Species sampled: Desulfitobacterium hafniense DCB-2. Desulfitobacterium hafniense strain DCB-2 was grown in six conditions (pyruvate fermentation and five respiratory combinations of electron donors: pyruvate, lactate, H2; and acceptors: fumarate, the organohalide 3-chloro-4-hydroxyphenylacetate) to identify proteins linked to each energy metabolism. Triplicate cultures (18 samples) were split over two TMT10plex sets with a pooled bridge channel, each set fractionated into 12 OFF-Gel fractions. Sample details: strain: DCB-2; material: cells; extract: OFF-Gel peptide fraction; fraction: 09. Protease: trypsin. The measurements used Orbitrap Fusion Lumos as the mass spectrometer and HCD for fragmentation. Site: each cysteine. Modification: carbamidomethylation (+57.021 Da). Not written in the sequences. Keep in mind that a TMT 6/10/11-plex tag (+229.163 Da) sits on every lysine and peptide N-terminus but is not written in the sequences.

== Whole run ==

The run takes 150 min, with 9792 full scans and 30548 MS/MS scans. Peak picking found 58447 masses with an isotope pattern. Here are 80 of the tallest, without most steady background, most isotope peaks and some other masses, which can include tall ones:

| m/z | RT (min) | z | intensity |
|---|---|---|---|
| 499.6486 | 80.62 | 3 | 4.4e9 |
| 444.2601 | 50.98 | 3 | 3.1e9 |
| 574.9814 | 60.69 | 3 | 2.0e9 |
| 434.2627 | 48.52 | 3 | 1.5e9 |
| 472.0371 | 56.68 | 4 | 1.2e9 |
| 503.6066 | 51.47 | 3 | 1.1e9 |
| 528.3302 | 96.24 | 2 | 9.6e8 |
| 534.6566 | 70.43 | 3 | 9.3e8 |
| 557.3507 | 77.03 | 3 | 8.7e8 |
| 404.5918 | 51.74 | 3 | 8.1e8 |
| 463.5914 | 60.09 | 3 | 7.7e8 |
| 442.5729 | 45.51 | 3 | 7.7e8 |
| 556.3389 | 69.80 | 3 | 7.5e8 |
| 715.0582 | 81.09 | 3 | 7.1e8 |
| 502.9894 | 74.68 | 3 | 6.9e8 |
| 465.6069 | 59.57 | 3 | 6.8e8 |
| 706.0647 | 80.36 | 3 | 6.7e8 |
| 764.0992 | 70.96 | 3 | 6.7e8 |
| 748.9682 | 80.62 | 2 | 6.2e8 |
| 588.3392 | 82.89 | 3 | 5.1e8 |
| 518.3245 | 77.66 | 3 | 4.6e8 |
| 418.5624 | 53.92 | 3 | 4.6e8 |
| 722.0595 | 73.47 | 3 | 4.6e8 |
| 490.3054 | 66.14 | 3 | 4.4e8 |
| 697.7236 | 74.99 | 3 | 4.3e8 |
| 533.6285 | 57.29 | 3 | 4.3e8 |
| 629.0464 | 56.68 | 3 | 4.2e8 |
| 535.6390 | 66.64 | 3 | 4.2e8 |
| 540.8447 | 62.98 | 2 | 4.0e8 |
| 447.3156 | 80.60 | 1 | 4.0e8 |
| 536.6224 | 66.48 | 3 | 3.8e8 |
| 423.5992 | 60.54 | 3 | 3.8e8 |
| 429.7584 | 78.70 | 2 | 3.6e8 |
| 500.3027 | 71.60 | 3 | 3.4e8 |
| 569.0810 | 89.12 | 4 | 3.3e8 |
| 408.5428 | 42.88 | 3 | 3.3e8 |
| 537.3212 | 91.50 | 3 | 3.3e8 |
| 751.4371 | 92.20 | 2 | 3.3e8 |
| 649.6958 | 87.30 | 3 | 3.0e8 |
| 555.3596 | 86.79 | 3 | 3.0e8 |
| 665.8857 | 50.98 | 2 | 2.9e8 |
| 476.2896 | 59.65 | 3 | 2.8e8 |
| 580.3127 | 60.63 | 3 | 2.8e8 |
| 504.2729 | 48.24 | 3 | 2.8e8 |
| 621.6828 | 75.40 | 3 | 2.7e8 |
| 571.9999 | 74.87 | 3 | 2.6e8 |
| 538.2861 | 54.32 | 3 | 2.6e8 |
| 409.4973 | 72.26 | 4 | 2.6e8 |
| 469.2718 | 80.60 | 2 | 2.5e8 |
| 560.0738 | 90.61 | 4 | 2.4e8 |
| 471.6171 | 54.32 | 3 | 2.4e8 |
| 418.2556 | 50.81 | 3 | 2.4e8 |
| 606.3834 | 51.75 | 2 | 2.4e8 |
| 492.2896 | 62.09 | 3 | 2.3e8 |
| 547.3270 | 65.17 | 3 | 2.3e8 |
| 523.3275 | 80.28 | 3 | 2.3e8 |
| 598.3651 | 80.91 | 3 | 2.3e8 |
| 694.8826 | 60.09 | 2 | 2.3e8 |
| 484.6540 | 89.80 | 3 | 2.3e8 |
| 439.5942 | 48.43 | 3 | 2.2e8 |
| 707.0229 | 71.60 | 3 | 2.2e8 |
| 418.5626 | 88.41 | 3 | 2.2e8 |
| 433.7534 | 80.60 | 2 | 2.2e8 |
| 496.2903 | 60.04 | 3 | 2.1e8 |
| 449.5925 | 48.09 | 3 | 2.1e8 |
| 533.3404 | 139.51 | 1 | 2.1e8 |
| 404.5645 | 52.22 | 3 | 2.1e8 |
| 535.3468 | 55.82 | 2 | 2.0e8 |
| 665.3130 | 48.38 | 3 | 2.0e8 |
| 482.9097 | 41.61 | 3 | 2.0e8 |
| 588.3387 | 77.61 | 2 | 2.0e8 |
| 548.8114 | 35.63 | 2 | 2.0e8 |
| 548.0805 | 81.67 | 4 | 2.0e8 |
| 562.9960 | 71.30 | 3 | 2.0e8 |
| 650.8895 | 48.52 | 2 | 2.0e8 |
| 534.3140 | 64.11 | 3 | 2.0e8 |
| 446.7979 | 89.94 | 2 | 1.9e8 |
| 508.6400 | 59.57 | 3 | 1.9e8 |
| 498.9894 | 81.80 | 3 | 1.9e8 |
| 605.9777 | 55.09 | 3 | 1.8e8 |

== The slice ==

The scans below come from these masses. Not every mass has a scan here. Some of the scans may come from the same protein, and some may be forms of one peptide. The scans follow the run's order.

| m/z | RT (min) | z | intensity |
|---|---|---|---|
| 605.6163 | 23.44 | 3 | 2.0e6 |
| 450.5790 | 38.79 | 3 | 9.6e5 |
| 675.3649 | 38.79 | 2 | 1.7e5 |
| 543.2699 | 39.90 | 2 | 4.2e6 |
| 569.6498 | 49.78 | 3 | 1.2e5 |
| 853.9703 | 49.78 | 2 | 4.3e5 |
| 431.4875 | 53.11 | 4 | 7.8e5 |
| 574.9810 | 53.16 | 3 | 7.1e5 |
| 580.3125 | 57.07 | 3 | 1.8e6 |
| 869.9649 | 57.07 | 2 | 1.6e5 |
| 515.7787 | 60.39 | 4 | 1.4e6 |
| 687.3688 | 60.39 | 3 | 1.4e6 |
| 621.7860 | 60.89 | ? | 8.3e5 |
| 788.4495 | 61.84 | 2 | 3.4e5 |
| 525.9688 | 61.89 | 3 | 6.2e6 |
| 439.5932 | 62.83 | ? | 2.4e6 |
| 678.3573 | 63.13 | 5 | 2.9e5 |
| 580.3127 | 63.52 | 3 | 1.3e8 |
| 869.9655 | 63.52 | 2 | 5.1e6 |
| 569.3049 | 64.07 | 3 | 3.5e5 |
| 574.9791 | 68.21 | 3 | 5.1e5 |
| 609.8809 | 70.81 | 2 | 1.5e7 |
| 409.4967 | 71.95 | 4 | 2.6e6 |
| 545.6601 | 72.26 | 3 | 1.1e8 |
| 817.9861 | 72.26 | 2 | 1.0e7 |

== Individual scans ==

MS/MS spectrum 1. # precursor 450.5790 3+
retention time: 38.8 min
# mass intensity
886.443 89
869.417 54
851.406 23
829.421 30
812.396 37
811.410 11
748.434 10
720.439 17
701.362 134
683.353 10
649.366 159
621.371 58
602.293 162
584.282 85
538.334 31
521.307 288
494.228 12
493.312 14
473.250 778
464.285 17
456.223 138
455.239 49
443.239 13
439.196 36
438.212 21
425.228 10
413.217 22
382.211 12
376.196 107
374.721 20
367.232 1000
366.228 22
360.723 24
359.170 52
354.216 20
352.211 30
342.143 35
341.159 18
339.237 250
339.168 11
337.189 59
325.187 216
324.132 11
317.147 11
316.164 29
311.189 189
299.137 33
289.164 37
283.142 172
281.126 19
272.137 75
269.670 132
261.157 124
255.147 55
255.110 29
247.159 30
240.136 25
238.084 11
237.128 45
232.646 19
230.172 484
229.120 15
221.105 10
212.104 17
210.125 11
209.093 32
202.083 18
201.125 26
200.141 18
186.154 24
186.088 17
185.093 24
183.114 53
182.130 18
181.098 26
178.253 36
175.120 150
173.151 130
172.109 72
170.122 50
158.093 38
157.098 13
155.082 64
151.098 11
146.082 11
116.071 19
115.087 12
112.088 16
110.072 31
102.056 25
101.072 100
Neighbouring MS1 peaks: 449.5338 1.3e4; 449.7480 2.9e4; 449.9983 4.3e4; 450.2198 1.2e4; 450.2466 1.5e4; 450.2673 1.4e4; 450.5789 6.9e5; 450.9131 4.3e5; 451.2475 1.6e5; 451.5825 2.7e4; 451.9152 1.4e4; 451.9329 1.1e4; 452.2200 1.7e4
Sequence: HPGQVEPSNR
Chance of being right: 99%
Source protein: Citryl-CoA lyase (Dhaf_3086, B8G048)
Interpreted peaks:
mz,ion
367.232,b1
473.250,y4
230.172,whole tag
521.307,b3
339.237,a1
325.187,b4²⁺
283.142,internal PGQ
602.293,y5
649.366,b4
175.120,y1
456.223,y4-NH3
701.362,y6
261.157,b3²⁺
376.196,y3
101.072,immonium Q
886.443,y8
584.282,y5-H2O
272.137,y2-NH3
155.082,internal PG
621.371,a4
869.417,y8-NH3
359.170,y3-NH3
455.239,y4-H2O
237.128,y4²⁺
158.093,y1-NH3
289.164,y2
812.396,y7-NH3
299.137,internal PSN
110.072,immonium H
829.421,y7
201.125,internal VE-CO
102.056,immonium E
185.093,internal PS
374.721,b5²⁺
232.646,b2²⁺
281.126,internal PSN-H2O
202.083,internal SN
464.285,b2
720.439,a5
186.088,internal GQ
112.088,immonium R-NH3
229.120,internal VE
493.312,a3
157.098,internal PS-CO
382.211,internal PGQV
811.410,y7-H2O
748.434,b5
683.353,y6-H2O

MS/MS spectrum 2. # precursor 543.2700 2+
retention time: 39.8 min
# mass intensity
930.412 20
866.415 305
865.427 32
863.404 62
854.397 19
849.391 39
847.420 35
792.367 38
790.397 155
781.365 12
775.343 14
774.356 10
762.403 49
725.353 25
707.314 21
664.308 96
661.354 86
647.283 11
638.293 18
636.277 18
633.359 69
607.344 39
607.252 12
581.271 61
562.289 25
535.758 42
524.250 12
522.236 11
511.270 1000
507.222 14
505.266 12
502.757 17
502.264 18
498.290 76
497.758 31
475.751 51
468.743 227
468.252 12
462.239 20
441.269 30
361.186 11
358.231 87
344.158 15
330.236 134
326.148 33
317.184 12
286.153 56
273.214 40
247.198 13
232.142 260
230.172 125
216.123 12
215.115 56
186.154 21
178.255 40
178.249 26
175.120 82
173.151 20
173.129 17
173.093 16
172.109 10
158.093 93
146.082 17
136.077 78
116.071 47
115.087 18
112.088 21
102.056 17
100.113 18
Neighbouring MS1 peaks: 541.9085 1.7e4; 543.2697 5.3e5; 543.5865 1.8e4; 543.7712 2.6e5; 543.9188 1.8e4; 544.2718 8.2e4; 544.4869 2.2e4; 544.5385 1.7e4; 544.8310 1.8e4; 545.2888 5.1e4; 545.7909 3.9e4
Sequence: QM[+15.9949]GYEGR
Chance of being right: 99%
Source protein: Citryl-CoA lyase (Dhaf_3086, B8G048)
Interpreted peaks:
mz,ion
511.270,parent-CH4SO²⁺
232.142,y2
790.397,b5-CH4SO
330.236,a1
230.172,whole tag
664.308,y6-CH4SO
158.093,y1-NH3
358.231,b1
661.354,b4-CH4SO
175.120,y1
136.077,immonium Y
498.290,b3-CH4SO
581.271,y5
215.115,y2-NH3
847.420,b6-CH4SO
441.269,b2-CH4SO
562.289,b3
725.353,b4
112.088,immonium R-NH3
854.397,b5
102.056,immonium E
344.158,y3-NH3
507.222,y4-NH3
524.250,y4
505.266,b2
361.186,y3

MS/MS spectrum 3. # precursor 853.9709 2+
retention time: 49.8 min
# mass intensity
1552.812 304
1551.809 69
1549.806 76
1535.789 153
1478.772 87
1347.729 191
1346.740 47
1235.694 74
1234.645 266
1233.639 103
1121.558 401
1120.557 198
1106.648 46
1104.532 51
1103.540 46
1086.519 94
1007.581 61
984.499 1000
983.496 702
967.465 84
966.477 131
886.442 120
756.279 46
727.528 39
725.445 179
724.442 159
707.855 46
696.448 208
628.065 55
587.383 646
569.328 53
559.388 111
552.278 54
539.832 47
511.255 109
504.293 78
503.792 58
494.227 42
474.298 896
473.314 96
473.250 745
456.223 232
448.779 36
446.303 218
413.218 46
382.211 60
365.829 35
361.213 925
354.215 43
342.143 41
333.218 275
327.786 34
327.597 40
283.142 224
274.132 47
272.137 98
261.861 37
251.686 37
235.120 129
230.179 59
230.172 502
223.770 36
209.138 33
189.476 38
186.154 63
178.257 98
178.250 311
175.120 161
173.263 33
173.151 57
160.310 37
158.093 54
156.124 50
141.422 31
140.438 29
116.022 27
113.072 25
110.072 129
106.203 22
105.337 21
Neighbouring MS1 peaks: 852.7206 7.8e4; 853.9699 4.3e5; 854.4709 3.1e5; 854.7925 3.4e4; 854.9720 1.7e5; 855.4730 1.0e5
Against scan 1, this peptide measures about 357.21 Da heavier. The peaks in common include scan 1's y1, y4 and y8. Moved by the same mass, divided by the ion's charge: that scan's b1 to 724.442 (b4 here), b4²⁺ to 503.792 (b7²⁺ here).
Sequence: MIIHPGQVEPSNR
Chance of being right: 99%
Source protein: Citryl-CoA lyase (Dhaf_3086, B8G048)
Interpreted peaks:
mz,ion
361.213,b1
474.298,b2
473.250,y4
983.496,y9
587.383,b3
230.172,whole tag
333.218,a1
456.223,y4-NH3
283.142,internal PGQ
446.303,a2
696.448,a4
1120.557,y10
175.120,y1
724.442,b4
966.477,y9-NH3
235.120,internal HP
110.072,immonium H
886.442,y8
559.388,a3
511.255,internal PGQVE
1233.639,y11
272.137,y2-NH3
382.211,internal PGQV
503.792,b7²⁺
158.093,y1-NH3
1103.540,y10-NH3

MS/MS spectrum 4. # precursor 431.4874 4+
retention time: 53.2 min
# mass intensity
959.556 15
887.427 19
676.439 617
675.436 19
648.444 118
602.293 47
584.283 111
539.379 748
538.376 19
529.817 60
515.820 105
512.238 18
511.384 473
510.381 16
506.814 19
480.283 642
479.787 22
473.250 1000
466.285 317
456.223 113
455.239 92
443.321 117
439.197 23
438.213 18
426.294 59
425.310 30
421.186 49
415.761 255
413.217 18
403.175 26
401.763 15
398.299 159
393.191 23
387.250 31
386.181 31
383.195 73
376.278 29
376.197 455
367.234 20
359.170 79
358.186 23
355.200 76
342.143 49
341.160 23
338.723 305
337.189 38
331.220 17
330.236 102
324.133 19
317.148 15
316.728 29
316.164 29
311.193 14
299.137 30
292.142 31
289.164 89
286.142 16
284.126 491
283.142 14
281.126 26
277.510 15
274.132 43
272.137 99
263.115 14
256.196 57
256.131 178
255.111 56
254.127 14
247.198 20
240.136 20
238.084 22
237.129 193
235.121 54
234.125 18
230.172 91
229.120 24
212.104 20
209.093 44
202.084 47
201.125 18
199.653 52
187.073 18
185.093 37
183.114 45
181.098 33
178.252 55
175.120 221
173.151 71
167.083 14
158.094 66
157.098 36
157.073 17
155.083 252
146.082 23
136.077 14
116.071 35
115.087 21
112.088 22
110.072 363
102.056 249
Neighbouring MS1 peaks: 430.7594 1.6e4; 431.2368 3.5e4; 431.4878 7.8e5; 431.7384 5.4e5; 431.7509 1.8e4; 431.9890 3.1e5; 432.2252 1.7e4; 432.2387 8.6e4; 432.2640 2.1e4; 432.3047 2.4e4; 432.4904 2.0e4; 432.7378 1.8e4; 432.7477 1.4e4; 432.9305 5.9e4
Against scan 1, the neutral mass is about 373.21 Da heavier. Shared peaks include that scan's y1, y2, y3, y4, y4²⁺ and y5.
Sequence: M[+15.9949]IIHPGQVEPSNR
Chance of being right: 90%
Source protein: Citryl-CoA lyase (Dhaf_3086, B8G048)
Interpreted peaks:
mz,ion
473.250,y4
539.379,b3-CH4SO
676.439,b4-CH4SO
376.197,y3
110.072,immonium H
102.056,immonium E
175.120,y1
237.129,y4²⁺
456.223,y4-NH3
584.283,y5-H2O
272.137,y2-NH3
455.239,y4-H2O
230.172,whole tag
289.164,y2
359.170,y3-NH3
158.094,y1-NH3
426.294,b2-CH4SO
602.293,y5
292.142,internal HPG
299.137,internal PSN
281.126,internal PSN-H2O
358.186,y3-H2O
112.088,immonium R-NH3
283.142,internal PGQ

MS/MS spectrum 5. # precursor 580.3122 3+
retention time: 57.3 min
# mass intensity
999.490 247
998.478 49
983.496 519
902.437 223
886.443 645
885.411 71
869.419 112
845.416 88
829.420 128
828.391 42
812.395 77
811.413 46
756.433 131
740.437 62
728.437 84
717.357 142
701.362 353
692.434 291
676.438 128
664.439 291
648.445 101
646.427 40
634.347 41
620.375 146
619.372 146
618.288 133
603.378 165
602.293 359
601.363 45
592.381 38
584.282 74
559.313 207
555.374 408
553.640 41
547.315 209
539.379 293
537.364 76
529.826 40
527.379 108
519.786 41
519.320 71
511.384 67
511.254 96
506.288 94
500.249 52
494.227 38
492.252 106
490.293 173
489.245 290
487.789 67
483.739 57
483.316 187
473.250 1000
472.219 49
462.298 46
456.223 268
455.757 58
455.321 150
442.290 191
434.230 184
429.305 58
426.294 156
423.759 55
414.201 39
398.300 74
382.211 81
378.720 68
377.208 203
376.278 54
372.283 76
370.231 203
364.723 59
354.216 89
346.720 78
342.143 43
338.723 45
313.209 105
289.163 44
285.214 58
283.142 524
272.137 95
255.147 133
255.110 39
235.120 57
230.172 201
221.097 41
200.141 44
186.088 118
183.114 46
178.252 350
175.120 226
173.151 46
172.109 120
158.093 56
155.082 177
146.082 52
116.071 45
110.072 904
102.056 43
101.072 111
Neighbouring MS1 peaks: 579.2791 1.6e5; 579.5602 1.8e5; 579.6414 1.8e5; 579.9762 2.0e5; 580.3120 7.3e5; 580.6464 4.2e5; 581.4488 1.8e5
Relative to scan 3, this peptide measures about 31.99 Da heavier. Shared peaks include that scan's y1, y4, y8 and y9. Moved by the same mass, divided by the ion's charge: that scan's b2 to 506.288, b3 to 619.372, b4 to 756.433, b7²⁺ to 519.786.
Sequence: M[+31.9898]IIHPGQVEPSNR
Chance of being right: 90%
Source protein: Citryl-CoA lyase (Dhaf_3086, B8G048)
Interpreted peaks:
mz,ion
473.250,y4
110.072,immonium H
886.443,y8
283.142,internal PGQ
983.496,y9
602.293,y5
701.362,y6
456.223,y4-NH3
175.120,y1
230.172,whole tag
619.372,b3
756.433,b4
829.420,y7
869.419,y8-NH3
101.072,immonium Q
492.252,y9²⁺
511.254,internal PGQVE
272.137,y2-NH3
506.288,b2
728.437,a4
382.211,internal PGQV
812.395,y7-NH3
584.282,y5-H2O
378.720,b4²⁺
455.757,b6²⁺
483.739,y9-NH3²⁺
158.093,y1-NH3
811.413,y7-H2O
601.363,b3-H2O
289.163,y2
102.056,immonium E
519.786,b7²⁺
414.201,internal GQVE

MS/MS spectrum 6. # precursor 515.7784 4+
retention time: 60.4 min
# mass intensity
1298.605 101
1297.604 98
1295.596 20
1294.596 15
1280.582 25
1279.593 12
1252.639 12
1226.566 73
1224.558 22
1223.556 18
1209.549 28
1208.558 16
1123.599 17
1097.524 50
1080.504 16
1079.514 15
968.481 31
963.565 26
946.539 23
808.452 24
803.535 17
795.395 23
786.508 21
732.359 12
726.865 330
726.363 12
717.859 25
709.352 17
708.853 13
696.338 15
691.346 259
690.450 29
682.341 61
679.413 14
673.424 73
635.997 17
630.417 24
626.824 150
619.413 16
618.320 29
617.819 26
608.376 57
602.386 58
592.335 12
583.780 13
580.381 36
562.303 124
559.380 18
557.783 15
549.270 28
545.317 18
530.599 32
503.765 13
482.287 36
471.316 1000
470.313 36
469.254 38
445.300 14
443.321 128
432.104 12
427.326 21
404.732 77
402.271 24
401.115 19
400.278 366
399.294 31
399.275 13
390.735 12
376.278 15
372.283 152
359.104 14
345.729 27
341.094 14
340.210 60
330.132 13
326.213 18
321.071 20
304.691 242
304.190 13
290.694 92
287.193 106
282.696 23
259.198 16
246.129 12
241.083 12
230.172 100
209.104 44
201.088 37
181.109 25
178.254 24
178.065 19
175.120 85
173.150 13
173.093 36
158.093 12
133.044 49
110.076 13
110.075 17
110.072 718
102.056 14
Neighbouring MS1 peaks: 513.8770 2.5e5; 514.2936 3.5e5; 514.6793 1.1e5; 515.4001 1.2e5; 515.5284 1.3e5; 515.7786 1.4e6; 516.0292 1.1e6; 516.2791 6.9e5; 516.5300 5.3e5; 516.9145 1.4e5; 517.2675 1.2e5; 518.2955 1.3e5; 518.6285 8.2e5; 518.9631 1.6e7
Sequence: GIAHAEECCLASKR
Chance of being right: 99%
Source protein: Citryl-CoA lyase (Dhaf_3086, B8G048)
Interpreted peaks:
mz,ion
471.316,b3
110.072,immonium H
400.278,b2
726.865,y10²⁺
691.346,y9²⁺
304.691,b4²⁺
372.283,a2
626.824,y8²⁺
443.321,a3
562.303,y7²⁺
287.193,b1
230.172,whole tag
175.120,y1
404.732,b6²⁺
673.424,y4-NH3
682.341,y9-H2O²⁺
340.210,b5²⁺
602.386,y3-NH3
608.376,b4
1097.524,b8
133.044,immonium C(cam)
209.104,internal AH
469.254,b7²⁺
201.088,internal AE
482.287,y6²⁺
173.093,internal AE-CO
580.381,a4
530.599,y11³⁺
690.450,y4
618.320,y8-H2O²⁺ iso1
549.270,b8²⁺
345.729,y4²⁺
617.819,y8-H2O²⁺
963.565,y6
717.859,y10-H2O²⁺
181.109,internal AH-CO
808.452,b6
402.271,y5²⁺
946.539,y6-NH3
795.395,y11²⁺
786.508,y5-NH3
321.071,internal CC
803.535,y5
1123.599,y7
259.198,a1
619.413,y3
1079.514,b8-H2O
679.413,b5
445.300,internal SK
102.056,immonium E
330.132,internal AEE
1252.639,y8
158.093,y1-NH3

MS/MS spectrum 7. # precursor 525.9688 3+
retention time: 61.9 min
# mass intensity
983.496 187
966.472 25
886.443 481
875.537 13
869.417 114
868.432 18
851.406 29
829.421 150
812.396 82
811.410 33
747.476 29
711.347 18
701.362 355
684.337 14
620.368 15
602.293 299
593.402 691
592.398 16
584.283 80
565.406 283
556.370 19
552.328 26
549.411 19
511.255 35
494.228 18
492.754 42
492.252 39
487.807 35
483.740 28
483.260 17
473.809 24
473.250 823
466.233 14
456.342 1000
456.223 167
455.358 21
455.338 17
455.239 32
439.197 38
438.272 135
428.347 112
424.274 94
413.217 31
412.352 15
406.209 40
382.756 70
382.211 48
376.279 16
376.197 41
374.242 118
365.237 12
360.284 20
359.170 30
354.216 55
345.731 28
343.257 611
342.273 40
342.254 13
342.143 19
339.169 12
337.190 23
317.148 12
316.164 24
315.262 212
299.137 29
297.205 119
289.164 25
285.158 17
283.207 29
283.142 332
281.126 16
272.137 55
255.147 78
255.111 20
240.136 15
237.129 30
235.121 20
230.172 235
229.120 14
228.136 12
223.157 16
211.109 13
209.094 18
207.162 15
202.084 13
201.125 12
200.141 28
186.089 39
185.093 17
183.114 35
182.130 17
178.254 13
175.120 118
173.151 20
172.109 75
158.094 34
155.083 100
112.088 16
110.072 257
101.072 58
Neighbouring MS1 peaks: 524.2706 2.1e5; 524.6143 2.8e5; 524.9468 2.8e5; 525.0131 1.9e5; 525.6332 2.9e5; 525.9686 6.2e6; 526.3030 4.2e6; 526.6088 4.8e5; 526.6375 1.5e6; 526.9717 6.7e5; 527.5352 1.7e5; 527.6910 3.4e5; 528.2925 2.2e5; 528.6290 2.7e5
Compared with scan 3, this peptide measures about 131.04 Da lighter. Shared peaks include scan 3's y1, y4, y8 and y9. Moved by the same mass, divided by the ion's charge: scan 3's b2 to 343.257 (b1 here), b3 to 456.342 (b2 here), b4 to 593.402 (b3 here), b7²⁺ to 438.272 (b6²⁺ here).
Sequence: IIHPGQVEPSNR
Chance of being right: 99%
Source protein: Citryl-CoA lyase (Dhaf_3086, B8G048)
Interpreted peaks:
mz,ion
456.342,b2
473.250,y4
593.402,b3
343.257,b1
886.443,y8
701.362,y6
283.142,internal PGQ
602.293,y5
565.406,a3
110.072,immonium H
230.172,whole tag
315.262,a1
983.496,y9
456.223,y4-NH3
829.421,y7
438.272,b6²⁺
297.205,b3²⁺
374.242,b5²⁺
175.120,y1
869.417,y8-NH3
428.347,a2
155.083,internal PG
812.396,y7-NH3
584.283,y5-H2O
101.072,immonium Q
272.137,y2-NH3
382.211,internal PGQV
492.754,y9²⁺ iso1
376.197,y3
406.209,y7-H2O²⁺
186.089,internal GQ
492.252,y9²⁺
511.255,internal PGQVE
487.807,b7²⁺
158.094,y1-NH3
811.410,y7-H2O
455.239,y4-H2O
237.129,y4²⁺
359.170,y3-NH3
299.137,internal PSN
747.476,b5
483.740,y9-NH3²⁺
345.731,b4²⁺
200.141,internal QV-CO
552.328,b8²⁺
289.164,y2
966.472,y9-NH3
235.121,internal HP
868.432,y8-H2O
285.158,internal GQV
185.093,internal PS
281.126,internal PSN-H2O
112.088,immonium R-NH3
229.120,internal VE
684.337,y6-NH3
202.084,internal SN
211.109,internal VE-H2O
875.537,b6
201.125,internal VE-CO
228.136,internal QV
365.237,b5-H2O²⁺

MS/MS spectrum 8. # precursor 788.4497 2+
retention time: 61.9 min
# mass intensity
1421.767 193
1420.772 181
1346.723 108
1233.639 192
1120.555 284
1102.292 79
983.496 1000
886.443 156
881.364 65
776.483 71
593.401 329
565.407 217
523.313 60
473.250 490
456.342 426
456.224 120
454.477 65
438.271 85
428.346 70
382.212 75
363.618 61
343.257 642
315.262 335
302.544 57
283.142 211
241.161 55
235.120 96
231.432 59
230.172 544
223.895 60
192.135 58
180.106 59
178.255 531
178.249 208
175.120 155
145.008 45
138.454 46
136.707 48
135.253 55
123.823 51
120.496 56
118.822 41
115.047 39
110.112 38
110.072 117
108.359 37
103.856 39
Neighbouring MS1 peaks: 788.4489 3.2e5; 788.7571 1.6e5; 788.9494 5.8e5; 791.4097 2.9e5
The same neutral mass as scan 7, at another charge and at about the same time. Recurring here: that scan's b1, b2, b3, b6²⁺, y1, y4, y8 and y9.
Sequence: IIHPGQVEPSNR
Chance of being right: 99%
Source protein: Citryl-CoA lyase (Dhaf_3086, B8G048)
Interpreted peaks:
mz,ion
983.496,y9
343.257,b1
230.172,whole tag
473.250,y4
456.342,b2
315.262,a1
593.401,b3
1120.555,y10
565.407,a3
283.142,internal PGQ
1233.639,y11
886.443,y8
175.120,y1
456.224,y4-NH3
110.072,immonium H
235.120,internal HP
438.271,b6²⁺
382.212,internal PGQV
428.346,a2

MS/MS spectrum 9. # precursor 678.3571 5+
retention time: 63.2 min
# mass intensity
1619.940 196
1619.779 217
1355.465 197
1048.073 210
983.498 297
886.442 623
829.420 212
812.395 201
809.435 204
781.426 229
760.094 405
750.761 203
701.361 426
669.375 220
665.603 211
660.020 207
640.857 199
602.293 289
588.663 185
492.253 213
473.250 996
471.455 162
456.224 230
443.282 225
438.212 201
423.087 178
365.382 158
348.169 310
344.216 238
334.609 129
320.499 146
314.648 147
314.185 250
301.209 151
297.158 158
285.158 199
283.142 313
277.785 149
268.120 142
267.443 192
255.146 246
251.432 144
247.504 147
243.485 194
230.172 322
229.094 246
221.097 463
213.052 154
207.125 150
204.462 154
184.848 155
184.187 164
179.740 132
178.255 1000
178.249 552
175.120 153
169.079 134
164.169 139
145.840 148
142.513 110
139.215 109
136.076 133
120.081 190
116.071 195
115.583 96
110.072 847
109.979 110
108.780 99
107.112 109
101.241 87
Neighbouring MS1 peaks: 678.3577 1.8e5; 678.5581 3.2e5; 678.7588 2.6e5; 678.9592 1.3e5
Against scan 4, this peptide measures about 1664.83 Da heavier. Shared peaks include that scan's y1, y4 and y5.
Sequence: NVAEGKQM[+15.9949]GYEGRM[+15.9949]IIHPGQVEPSNR
Chance of being right: 90%
Source protein: Citryl-CoA lyase (Dhaf_3086, B8G048)
Interpreted peaks:
mz,ion
473.250,y4
110.072,immonium H
886.442,y8
701.361,y6
230.172,whole tag
283.142,internal PGQ
983.498,y9
602.293,y5
344.216,b1
456.224,y4-NH3
443.282,b2
492.253,y9²⁺
829.420,y7
812.395,y7-NH3
285.158,internal GQV
175.120,y1
136.076,immonium Y

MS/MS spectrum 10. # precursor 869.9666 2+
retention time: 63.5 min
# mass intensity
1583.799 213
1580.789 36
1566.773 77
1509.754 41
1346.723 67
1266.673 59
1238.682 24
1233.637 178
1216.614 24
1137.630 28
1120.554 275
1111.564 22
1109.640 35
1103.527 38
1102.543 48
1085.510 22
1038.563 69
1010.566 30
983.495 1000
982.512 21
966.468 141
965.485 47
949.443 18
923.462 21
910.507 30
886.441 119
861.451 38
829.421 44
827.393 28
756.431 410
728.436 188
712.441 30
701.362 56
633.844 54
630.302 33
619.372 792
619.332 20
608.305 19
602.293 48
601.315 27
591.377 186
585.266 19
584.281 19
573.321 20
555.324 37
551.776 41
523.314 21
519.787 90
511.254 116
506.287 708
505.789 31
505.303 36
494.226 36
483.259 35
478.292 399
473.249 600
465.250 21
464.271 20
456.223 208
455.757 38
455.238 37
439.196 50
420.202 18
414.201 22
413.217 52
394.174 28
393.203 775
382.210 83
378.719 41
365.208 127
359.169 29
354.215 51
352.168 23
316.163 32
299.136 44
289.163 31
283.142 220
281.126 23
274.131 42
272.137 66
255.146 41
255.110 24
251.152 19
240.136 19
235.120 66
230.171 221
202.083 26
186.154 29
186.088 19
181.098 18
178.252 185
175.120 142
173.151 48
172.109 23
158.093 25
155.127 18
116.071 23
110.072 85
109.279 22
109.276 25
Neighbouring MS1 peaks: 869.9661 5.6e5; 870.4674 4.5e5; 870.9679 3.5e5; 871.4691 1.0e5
Same neutral mass as scan 5, at another charge, but 6 min later. Recurring here: scan 5's y1, y2, y4, y5, y6, y7, y8 and y9.
Sequence: M[+31.9898]IIHPGQVEPSNR
Chance of being right: 90%
Source protein: Citryl-CoA lyase (Dhaf_3086, B8G048)
Interpreted peaks:
mz,ion
983.495,y9
619.372,b3
393.203,b1
506.287,b2
473.249,y4
756.431,b4
478.292,a2
1120.554,y10
230.171,whole tag
283.142,internal PGQ
456.223,y4-NH3
728.436,a4
591.377,a3
1233.637,y11
175.120,y1
966.468,y9-NH3
365.208,a1
886.441,y8
511.254,internal PGQVE
519.787,b7²⁺
110.072,immonium H
382.210,internal PGQV
1038.563,b7
1346.723,y12
235.120,internal HP
272.137,y2-NH3
1266.673,b9
701.362,y6
633.844,b9²⁺
602.293,y5
1102.543,y10-H2O
965.485,y9-H2O
299.136,internal PSN
829.421,y7
551.776,y10-H2O²⁺
861.451,parent-NH3²⁺
455.757,b6²⁺
1103.527,y10-NH3
455.238,y4-H2O
1109.640,a8
289.163,y2
910.507,b6
1010.566,a7
359.169,y3-NH3
1137.630,b8
202.083,internal SN
158.093,y1-NH3
1238.682,a9
1216.614,y11-NH3
281.126,internal PSN-H2O
414.201,internal GQVE
186.088,internal GQ
251.152,internal IH
585.266,y5-NH3
584.281,y5-H2O
608.305,internal PGQVEP
420.202,internal HPGQ

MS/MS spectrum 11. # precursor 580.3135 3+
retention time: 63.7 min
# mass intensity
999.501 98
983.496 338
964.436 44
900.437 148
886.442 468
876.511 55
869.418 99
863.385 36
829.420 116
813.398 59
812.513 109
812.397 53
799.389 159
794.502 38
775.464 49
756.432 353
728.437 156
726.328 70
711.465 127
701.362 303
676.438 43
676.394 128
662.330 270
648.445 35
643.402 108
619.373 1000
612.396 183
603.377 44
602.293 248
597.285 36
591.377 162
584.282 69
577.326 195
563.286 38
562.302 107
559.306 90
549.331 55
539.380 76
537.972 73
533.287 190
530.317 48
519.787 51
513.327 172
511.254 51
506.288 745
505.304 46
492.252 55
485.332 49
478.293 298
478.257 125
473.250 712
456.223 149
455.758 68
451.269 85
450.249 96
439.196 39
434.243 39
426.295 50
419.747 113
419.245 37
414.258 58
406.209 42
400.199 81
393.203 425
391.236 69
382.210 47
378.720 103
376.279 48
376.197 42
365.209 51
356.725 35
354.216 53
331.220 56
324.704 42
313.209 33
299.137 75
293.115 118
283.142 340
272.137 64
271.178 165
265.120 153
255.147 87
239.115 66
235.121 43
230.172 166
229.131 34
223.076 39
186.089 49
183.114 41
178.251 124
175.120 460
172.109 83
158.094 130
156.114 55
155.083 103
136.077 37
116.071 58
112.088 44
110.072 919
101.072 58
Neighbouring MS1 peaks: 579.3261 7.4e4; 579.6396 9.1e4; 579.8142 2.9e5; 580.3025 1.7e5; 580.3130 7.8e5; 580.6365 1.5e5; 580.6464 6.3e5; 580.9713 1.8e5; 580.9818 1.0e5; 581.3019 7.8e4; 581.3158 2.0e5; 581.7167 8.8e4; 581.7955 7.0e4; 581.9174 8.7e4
Same neutral mass as scan 10, at another charge and at about the same time. Shared peaks include that scan's b7²⁺, y1, y4, y5, y6, y7, y8 and y9.
Sequence: M[+31.9898]IIHPGQVEPSNR
Chance of being right: 90%
Source protein: Citryl-CoA lyase (Dhaf_3086, B8G048)
Interpreted peaks:
mz,ion
619.373,b3
110.072,immonium H
506.288,b2
473.250,y4
886.442,y8
175.120,y1
393.203,b1
756.432,b4
283.142,internal PGQ
983.496,y9
701.362,y6
478.293,a2
602.293,y5
230.172,whole tag
591.377,a3
728.437,a4
456.223,y4-NH3
158.094,y1-NH3
829.420,y7
378.720,b4²⁺
155.083,internal PG
869.418,y8-NH3
299.137,internal PSN
584.282,y5-H2O
455.758,b6²⁺
272.137,y2-NH3
101.072,immonium Q
492.252,y9²⁺
812.397,y7-NH3
519.787,b7²⁺
511.254,internal PGQVE
365.209,a1
186.089,internal GQ
382.210,internal PGQV
112.088,immonium R-NH3
235.121,internal HP
406.209,y7-H2O²⁺
376.197,y3

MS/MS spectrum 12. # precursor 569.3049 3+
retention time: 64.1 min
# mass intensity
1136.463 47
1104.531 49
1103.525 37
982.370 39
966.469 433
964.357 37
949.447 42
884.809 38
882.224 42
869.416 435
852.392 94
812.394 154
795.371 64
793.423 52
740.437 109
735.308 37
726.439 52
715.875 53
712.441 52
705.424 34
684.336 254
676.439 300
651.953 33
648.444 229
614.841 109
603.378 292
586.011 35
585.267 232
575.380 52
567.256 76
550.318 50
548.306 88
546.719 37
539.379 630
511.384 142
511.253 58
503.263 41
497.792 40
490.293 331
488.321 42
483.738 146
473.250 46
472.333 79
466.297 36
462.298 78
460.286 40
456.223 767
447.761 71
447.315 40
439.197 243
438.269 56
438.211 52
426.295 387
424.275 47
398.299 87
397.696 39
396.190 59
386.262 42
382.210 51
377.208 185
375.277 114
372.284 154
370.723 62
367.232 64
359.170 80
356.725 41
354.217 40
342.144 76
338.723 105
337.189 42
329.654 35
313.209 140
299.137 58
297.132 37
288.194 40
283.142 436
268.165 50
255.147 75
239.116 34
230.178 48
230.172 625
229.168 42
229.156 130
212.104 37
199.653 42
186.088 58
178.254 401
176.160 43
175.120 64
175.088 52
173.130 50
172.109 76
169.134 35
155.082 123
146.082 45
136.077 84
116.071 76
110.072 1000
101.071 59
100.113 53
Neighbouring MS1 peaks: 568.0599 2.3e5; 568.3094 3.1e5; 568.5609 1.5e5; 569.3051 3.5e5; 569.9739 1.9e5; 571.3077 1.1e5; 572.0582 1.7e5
Compared with scan 4, the neutral mass is about 17.03 Da lighter. Shared peaks include scan 4's y1. Shifted by that mass: that scan's y3 to 359.170, y4 to 456.223, y5 to 585.267.
Sequence: M[+15.9949]IIHPGQVEPSN[-17.0265]R
Chance of being right: 75%
Source protein: Citryl-CoA lyase (Dhaf_3086, B8G048), if the peptide is right
Interpreted peaks:
mz,ion
110.072,immonium H
456.223,y4
539.379,b3-CH4SO
230.172,whole tag
283.142,internal PGQ
869.416,y8
966.469,y9
426.295,b2-CH4SO
490.293,b2
676.439,b4-CH4SO
603.378,b3
684.336,y6
439.197,y4-NH3
585.267,y5
377.208,b1
812.394,y7
483.738,y9²⁺
155.082,internal PG
740.437,b4
852.392,y8-NH3
359.170,y3
462.298,a2
342.144,y3-NH3
567.256,y5-H2O
447.761,b6²⁺
175.120,y1
795.371,y7-NH3
370.723,b4²⁺
101.071,immonium Q
511.253,internal PGQVE
186.088,internal GQ
712.441,a4
575.380,a3
438.211,y4-H2O
382.210,internal PGQV
1104.531,y10 iso1
949.447,y9-NH3
397.696,y7-H2O²⁺
1103.525,y10

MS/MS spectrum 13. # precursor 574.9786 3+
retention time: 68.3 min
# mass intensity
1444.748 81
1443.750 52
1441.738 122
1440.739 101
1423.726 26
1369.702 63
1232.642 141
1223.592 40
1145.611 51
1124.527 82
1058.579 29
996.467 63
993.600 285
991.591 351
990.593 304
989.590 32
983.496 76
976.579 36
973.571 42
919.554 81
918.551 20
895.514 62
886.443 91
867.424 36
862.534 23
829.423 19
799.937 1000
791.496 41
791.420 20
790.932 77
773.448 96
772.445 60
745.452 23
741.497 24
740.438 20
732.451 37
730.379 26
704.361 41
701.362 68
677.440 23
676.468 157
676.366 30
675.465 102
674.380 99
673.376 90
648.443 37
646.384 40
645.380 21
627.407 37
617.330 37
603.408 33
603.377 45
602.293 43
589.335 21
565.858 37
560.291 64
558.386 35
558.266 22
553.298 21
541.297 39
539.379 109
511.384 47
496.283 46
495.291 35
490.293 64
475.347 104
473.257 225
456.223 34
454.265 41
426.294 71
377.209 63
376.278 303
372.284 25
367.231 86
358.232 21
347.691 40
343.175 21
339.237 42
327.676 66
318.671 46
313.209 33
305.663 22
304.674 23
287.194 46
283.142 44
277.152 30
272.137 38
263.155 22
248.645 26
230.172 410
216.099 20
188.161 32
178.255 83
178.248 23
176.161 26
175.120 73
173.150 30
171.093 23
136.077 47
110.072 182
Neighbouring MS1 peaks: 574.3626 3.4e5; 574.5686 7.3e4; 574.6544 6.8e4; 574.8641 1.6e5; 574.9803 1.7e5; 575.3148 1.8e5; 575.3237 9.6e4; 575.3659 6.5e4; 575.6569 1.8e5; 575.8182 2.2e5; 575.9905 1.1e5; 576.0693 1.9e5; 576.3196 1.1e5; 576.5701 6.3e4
Relative to scan 3, this peptide measures about 15.99 Da heavier. The peaks in common include scan 3's y1, y8 and y9. Shifted by that mass: that scan's b1 to 377.209, b2 to 490.293, b3 to 603.377, b4 to 740.438.
Sequence: M[+15.9949]IIHPGQVEPSNR
Chance of being right: 90%
Source protein: Citryl-CoA lyase (Dhaf_3086, B8G048)
Interpreted peaks:
mz,ion
230.172,whole tag
110.072,immonium H
539.379,b3-CH4SO
674.380,b10²⁺
886.443,y8
983.496,y9
175.120,y1
426.294,b2-CH4SO
701.362,y6
490.293,b2
377.209,b1
603.377,b3
602.293,y5
272.137,y2-NH3
617.330,y11²⁺
456.223,y4-NH3
740.438,b4
829.423,y7

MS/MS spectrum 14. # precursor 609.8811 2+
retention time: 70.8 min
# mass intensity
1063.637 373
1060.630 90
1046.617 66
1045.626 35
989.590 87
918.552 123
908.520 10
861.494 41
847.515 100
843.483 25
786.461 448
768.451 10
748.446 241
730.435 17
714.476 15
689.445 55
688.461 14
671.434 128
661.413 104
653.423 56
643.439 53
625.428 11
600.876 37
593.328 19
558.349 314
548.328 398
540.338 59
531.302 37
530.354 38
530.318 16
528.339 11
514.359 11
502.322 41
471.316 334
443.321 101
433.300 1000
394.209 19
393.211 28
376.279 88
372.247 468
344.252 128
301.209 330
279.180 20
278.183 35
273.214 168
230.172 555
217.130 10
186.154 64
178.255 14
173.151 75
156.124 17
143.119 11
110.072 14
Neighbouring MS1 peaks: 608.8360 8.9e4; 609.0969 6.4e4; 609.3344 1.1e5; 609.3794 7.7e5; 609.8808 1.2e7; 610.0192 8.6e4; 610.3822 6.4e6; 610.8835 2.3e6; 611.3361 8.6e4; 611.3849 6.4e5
Sequence: AAVSLN[+0.9840]GK
Chance of being right: 99%
Source protein: Citryl-CoA lyase (Dhaf_3086, B8G048)
Interpreted peaks:
mz,ion
433.300,y2
230.172,whole tag
372.247,b2
786.461,b6
548.328,y3
471.316,b3
301.209,b1
558.349,b4
748.446,y5
273.214,a1
671.434,b5
344.252,a2
918.552,y7
661.413,y4
443.321,a3
847.515,y6
376.279,y1
540.338,b4-H2O
653.423,b5-H2O
643.439,a5
530.354,a4
600.876,parent-H2O²⁺
531.302,y3-NH3
843.483,b7
730.435,y5-H2O
530.318,y3-H2O
768.451,b6-H2O

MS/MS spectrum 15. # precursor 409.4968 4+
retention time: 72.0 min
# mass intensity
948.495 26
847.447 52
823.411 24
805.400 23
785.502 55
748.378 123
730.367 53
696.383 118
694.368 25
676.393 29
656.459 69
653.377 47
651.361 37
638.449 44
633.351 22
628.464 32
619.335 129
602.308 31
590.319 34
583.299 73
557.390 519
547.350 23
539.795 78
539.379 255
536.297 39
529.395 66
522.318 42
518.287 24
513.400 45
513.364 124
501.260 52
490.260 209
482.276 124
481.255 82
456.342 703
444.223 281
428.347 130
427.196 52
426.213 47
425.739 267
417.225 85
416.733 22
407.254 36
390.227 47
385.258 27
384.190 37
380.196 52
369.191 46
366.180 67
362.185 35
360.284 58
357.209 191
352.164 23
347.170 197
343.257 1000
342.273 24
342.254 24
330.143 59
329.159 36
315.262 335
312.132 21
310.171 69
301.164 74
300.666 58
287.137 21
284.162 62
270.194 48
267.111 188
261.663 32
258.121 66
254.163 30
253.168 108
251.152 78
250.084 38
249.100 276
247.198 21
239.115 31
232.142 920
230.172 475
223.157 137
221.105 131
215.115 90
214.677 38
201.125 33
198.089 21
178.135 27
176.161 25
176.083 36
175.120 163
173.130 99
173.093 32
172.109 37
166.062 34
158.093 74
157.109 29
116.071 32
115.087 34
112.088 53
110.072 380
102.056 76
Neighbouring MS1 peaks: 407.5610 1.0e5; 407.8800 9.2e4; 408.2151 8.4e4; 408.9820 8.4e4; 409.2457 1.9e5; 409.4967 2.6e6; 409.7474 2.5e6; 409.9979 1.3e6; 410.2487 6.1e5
Sequence: LITVEHIRPDGR
Chance of being right: 99%
Source protein: Polyribonucleotide nucleotidyltransferase (pnp, B8FR00)
Interpreted peaks:
mz,ion
343.257,b1
232.142,y2
456.342,b2
557.390,b3
230.172,whole tag
110.072,immonium H
315.262,a1
444.223,y4
249.100,internal EH-H2O
425.739,y7²⁺
539.379,b3-H2O
490.260,y8²⁺
347.170,y3
357.209,y6²⁺
267.111,internal EH
175.120,y1
223.157,internal HI-CO
428.347,a2
482.276,internal IRPD
696.383,y6-NH3
173.130,internal TV-CO
215.115,y2-NH3
417.225,y7-NH3²⁺
481.255,y8-H2O²⁺
539.795,y9²⁺
251.152,internal HI
102.056,immonium E
158.093,y1-NH3
583.299,y5-NH3
656.459,b4
366.180,internal VEH
529.395,a3
284.162,y7³⁺
330.143,y3-NH3
300.666,y5²⁺
785.502,b5
112.088,immonium R-NH3
427.196,y4-NH3
380.196,internal EHI
270.194,internal IR
426.213,y4-H2O
369.191,internal RPD
638.449,b4-H2O
536.297,internal EHIR
407.254,internal HIR
329.159,y3-H2O
362.185,internal EHI-H2O
590.319,y10²⁺
201.125,internal TV
628.464,a4
239.115,internal EH-CO
254.163,internal RP
157.109,y1-H2O
416.733,y7-H2O²⁺

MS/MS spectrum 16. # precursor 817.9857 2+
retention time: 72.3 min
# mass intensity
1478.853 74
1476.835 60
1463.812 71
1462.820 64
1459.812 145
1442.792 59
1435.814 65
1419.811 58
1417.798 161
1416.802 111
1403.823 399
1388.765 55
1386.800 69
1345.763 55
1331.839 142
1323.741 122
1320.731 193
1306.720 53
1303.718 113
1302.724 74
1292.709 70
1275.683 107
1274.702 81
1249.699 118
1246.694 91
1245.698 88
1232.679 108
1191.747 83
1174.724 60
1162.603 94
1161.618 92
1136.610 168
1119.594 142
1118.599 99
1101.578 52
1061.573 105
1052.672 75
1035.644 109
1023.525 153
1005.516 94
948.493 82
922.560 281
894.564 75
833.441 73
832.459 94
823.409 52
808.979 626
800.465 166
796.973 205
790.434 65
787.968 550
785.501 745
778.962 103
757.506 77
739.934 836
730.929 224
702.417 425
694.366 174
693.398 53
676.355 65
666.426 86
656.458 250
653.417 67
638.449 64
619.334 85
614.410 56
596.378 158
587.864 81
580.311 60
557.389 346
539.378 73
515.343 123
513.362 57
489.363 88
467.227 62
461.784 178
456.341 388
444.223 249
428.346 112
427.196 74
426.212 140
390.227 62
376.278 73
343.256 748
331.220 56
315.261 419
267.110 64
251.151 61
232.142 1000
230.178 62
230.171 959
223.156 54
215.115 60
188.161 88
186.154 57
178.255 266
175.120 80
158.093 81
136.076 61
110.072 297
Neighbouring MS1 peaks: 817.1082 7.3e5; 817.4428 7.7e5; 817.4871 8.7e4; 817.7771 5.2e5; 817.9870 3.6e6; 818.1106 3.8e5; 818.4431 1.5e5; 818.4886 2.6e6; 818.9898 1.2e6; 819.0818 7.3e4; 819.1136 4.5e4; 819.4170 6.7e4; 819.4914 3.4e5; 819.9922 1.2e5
The same neutral mass as scan 15, at another charge and at about the same time. Recurring here: that scan's b1, b2, b3, b4, b5, y1, y2 and y4.
Sequence: LITVEHIRPDGR
Chance of being right: 99%
Source protein: Polyribonucleotide nucleotidyltransferase (pnp, B8FR00)
Interpreted peaks:
mz,ion
232.142,y2
230.171,whole tag
343.256,b1
785.501,b5
808.979,parent-H2O²⁺
702.417,b10²⁺
315.261,a1
1403.823,b10
456.341,b2
557.389,b3
110.072,immonium H
922.560,b6
656.458,b4
444.223,y4
730.929,b11²⁺
461.784,b6²⁺
596.378,b8²⁺
426.212,y4-H2O
428.346,a2
1035.644,b7
1275.683,y11-NH3
1162.603,y10-NH3
832.459,y7-H2O
1161.618,y10-H2O
1191.747,b8
587.864,b8-NH3²⁺
1274.702,y11-H2O
158.093,y1-NH3
175.120,y1
757.506,a5
894.564,a6
427.196,y4-NH3
539.378,b3-H2O
833.441,y7-NH3
1292.709,y11
1386.800,b10-NH3
638.449,b4-H2O
267.110,internal EH
467.227,internal TVEH
251.151,internal HI
1174.724,b8-NH3
215.115,y2-NH3
223.156,internal HI-CO

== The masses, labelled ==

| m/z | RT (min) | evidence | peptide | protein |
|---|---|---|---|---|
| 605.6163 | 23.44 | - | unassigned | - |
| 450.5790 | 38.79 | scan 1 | HPGQVEPSNR | Citryl-CoA lyase (B8G048) |
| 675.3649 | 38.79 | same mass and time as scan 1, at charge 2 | HPGQVEPSNR | Citryl-CoA lyase (B8G048) |
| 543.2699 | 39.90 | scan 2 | QM[+15.9949]GYEGR | Citryl-CoA lyase (B8G048) |
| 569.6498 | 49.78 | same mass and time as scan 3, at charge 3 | MIIHPGQVEPSNR | Citryl-CoA lyase (B8G048) |
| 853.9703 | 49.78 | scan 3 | MIIHPGQVEPSNR | Citryl-CoA lyase (B8G048) |
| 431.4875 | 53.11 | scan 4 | M[+15.9949]IIHPGQVEPSNR | Citryl-CoA lyase (B8G048) |
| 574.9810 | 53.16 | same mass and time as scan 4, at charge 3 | M[+15.9949]IIHPGQVEPSNR | Citryl-CoA lyase (B8G048) |
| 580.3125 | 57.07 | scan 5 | M[+31.9898]IIHPGQVEPSNR | Citryl-CoA lyase (B8G048) |
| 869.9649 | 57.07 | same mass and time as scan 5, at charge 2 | M[+31.9898]IIHPGQVEPSNR | Citryl-CoA lyase (B8G048) |
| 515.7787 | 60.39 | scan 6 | GIAHAEECCLASKR | Citryl-CoA lyase (B8G048) |
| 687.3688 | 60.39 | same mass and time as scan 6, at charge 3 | GIAHAEECCLASKR | Citryl-CoA lyase (B8G048) |
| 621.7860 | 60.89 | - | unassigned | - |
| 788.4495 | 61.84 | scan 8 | IIHPGQVEPSNR | Citryl-CoA lyase (B8G048) |
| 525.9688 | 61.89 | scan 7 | IIHPGQVEPSNR | Citryl-CoA lyase (B8G048) |
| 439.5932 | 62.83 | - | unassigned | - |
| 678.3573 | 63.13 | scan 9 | NVAEGKQM[+15.9949]GYEGRM[+15.9949]IIHPGQVEPSNR | Citryl-CoA lyase (B8G048) |
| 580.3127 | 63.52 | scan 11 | M[+31.9898]IIHPGQVEPSNR | Citryl-CoA lyase (B8G048) |
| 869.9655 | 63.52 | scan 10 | M[+31.9898]IIHPGQVEPSNR | Citryl-CoA lyase (B8G048) |
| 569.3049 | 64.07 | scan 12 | M[+15.9949]IIHPGQVEPSN[-17.0265]R (uncertain) | Citryl-CoA lyase (B8G048), if the peptide is right |
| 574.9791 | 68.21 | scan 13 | M[+15.9949]IIHPGQVEPSNR | Citryl-CoA lyase (B8G048) |
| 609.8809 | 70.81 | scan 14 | AAVSLN[+0.9840]GK | Citryl-CoA lyase (B8G048) |
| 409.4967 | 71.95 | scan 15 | LITVEHIRPDGR | pnp |
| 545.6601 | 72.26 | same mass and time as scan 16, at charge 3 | LITVEHIRPDGR | pnp |
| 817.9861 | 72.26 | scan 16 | LITVEHIRPDGR | pnp |

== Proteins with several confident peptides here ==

- Scans 1, 2, 3, 4, 5, 6, 7, 8, 9, 10, 11, 13 and 14: 7 peptides of Citryl-CoA lyase (Dhaf_3086, B8G048). These scans cover residues 133-146, 207-232 and 261-268 of its 295 residues. Scan 12 may belong here too.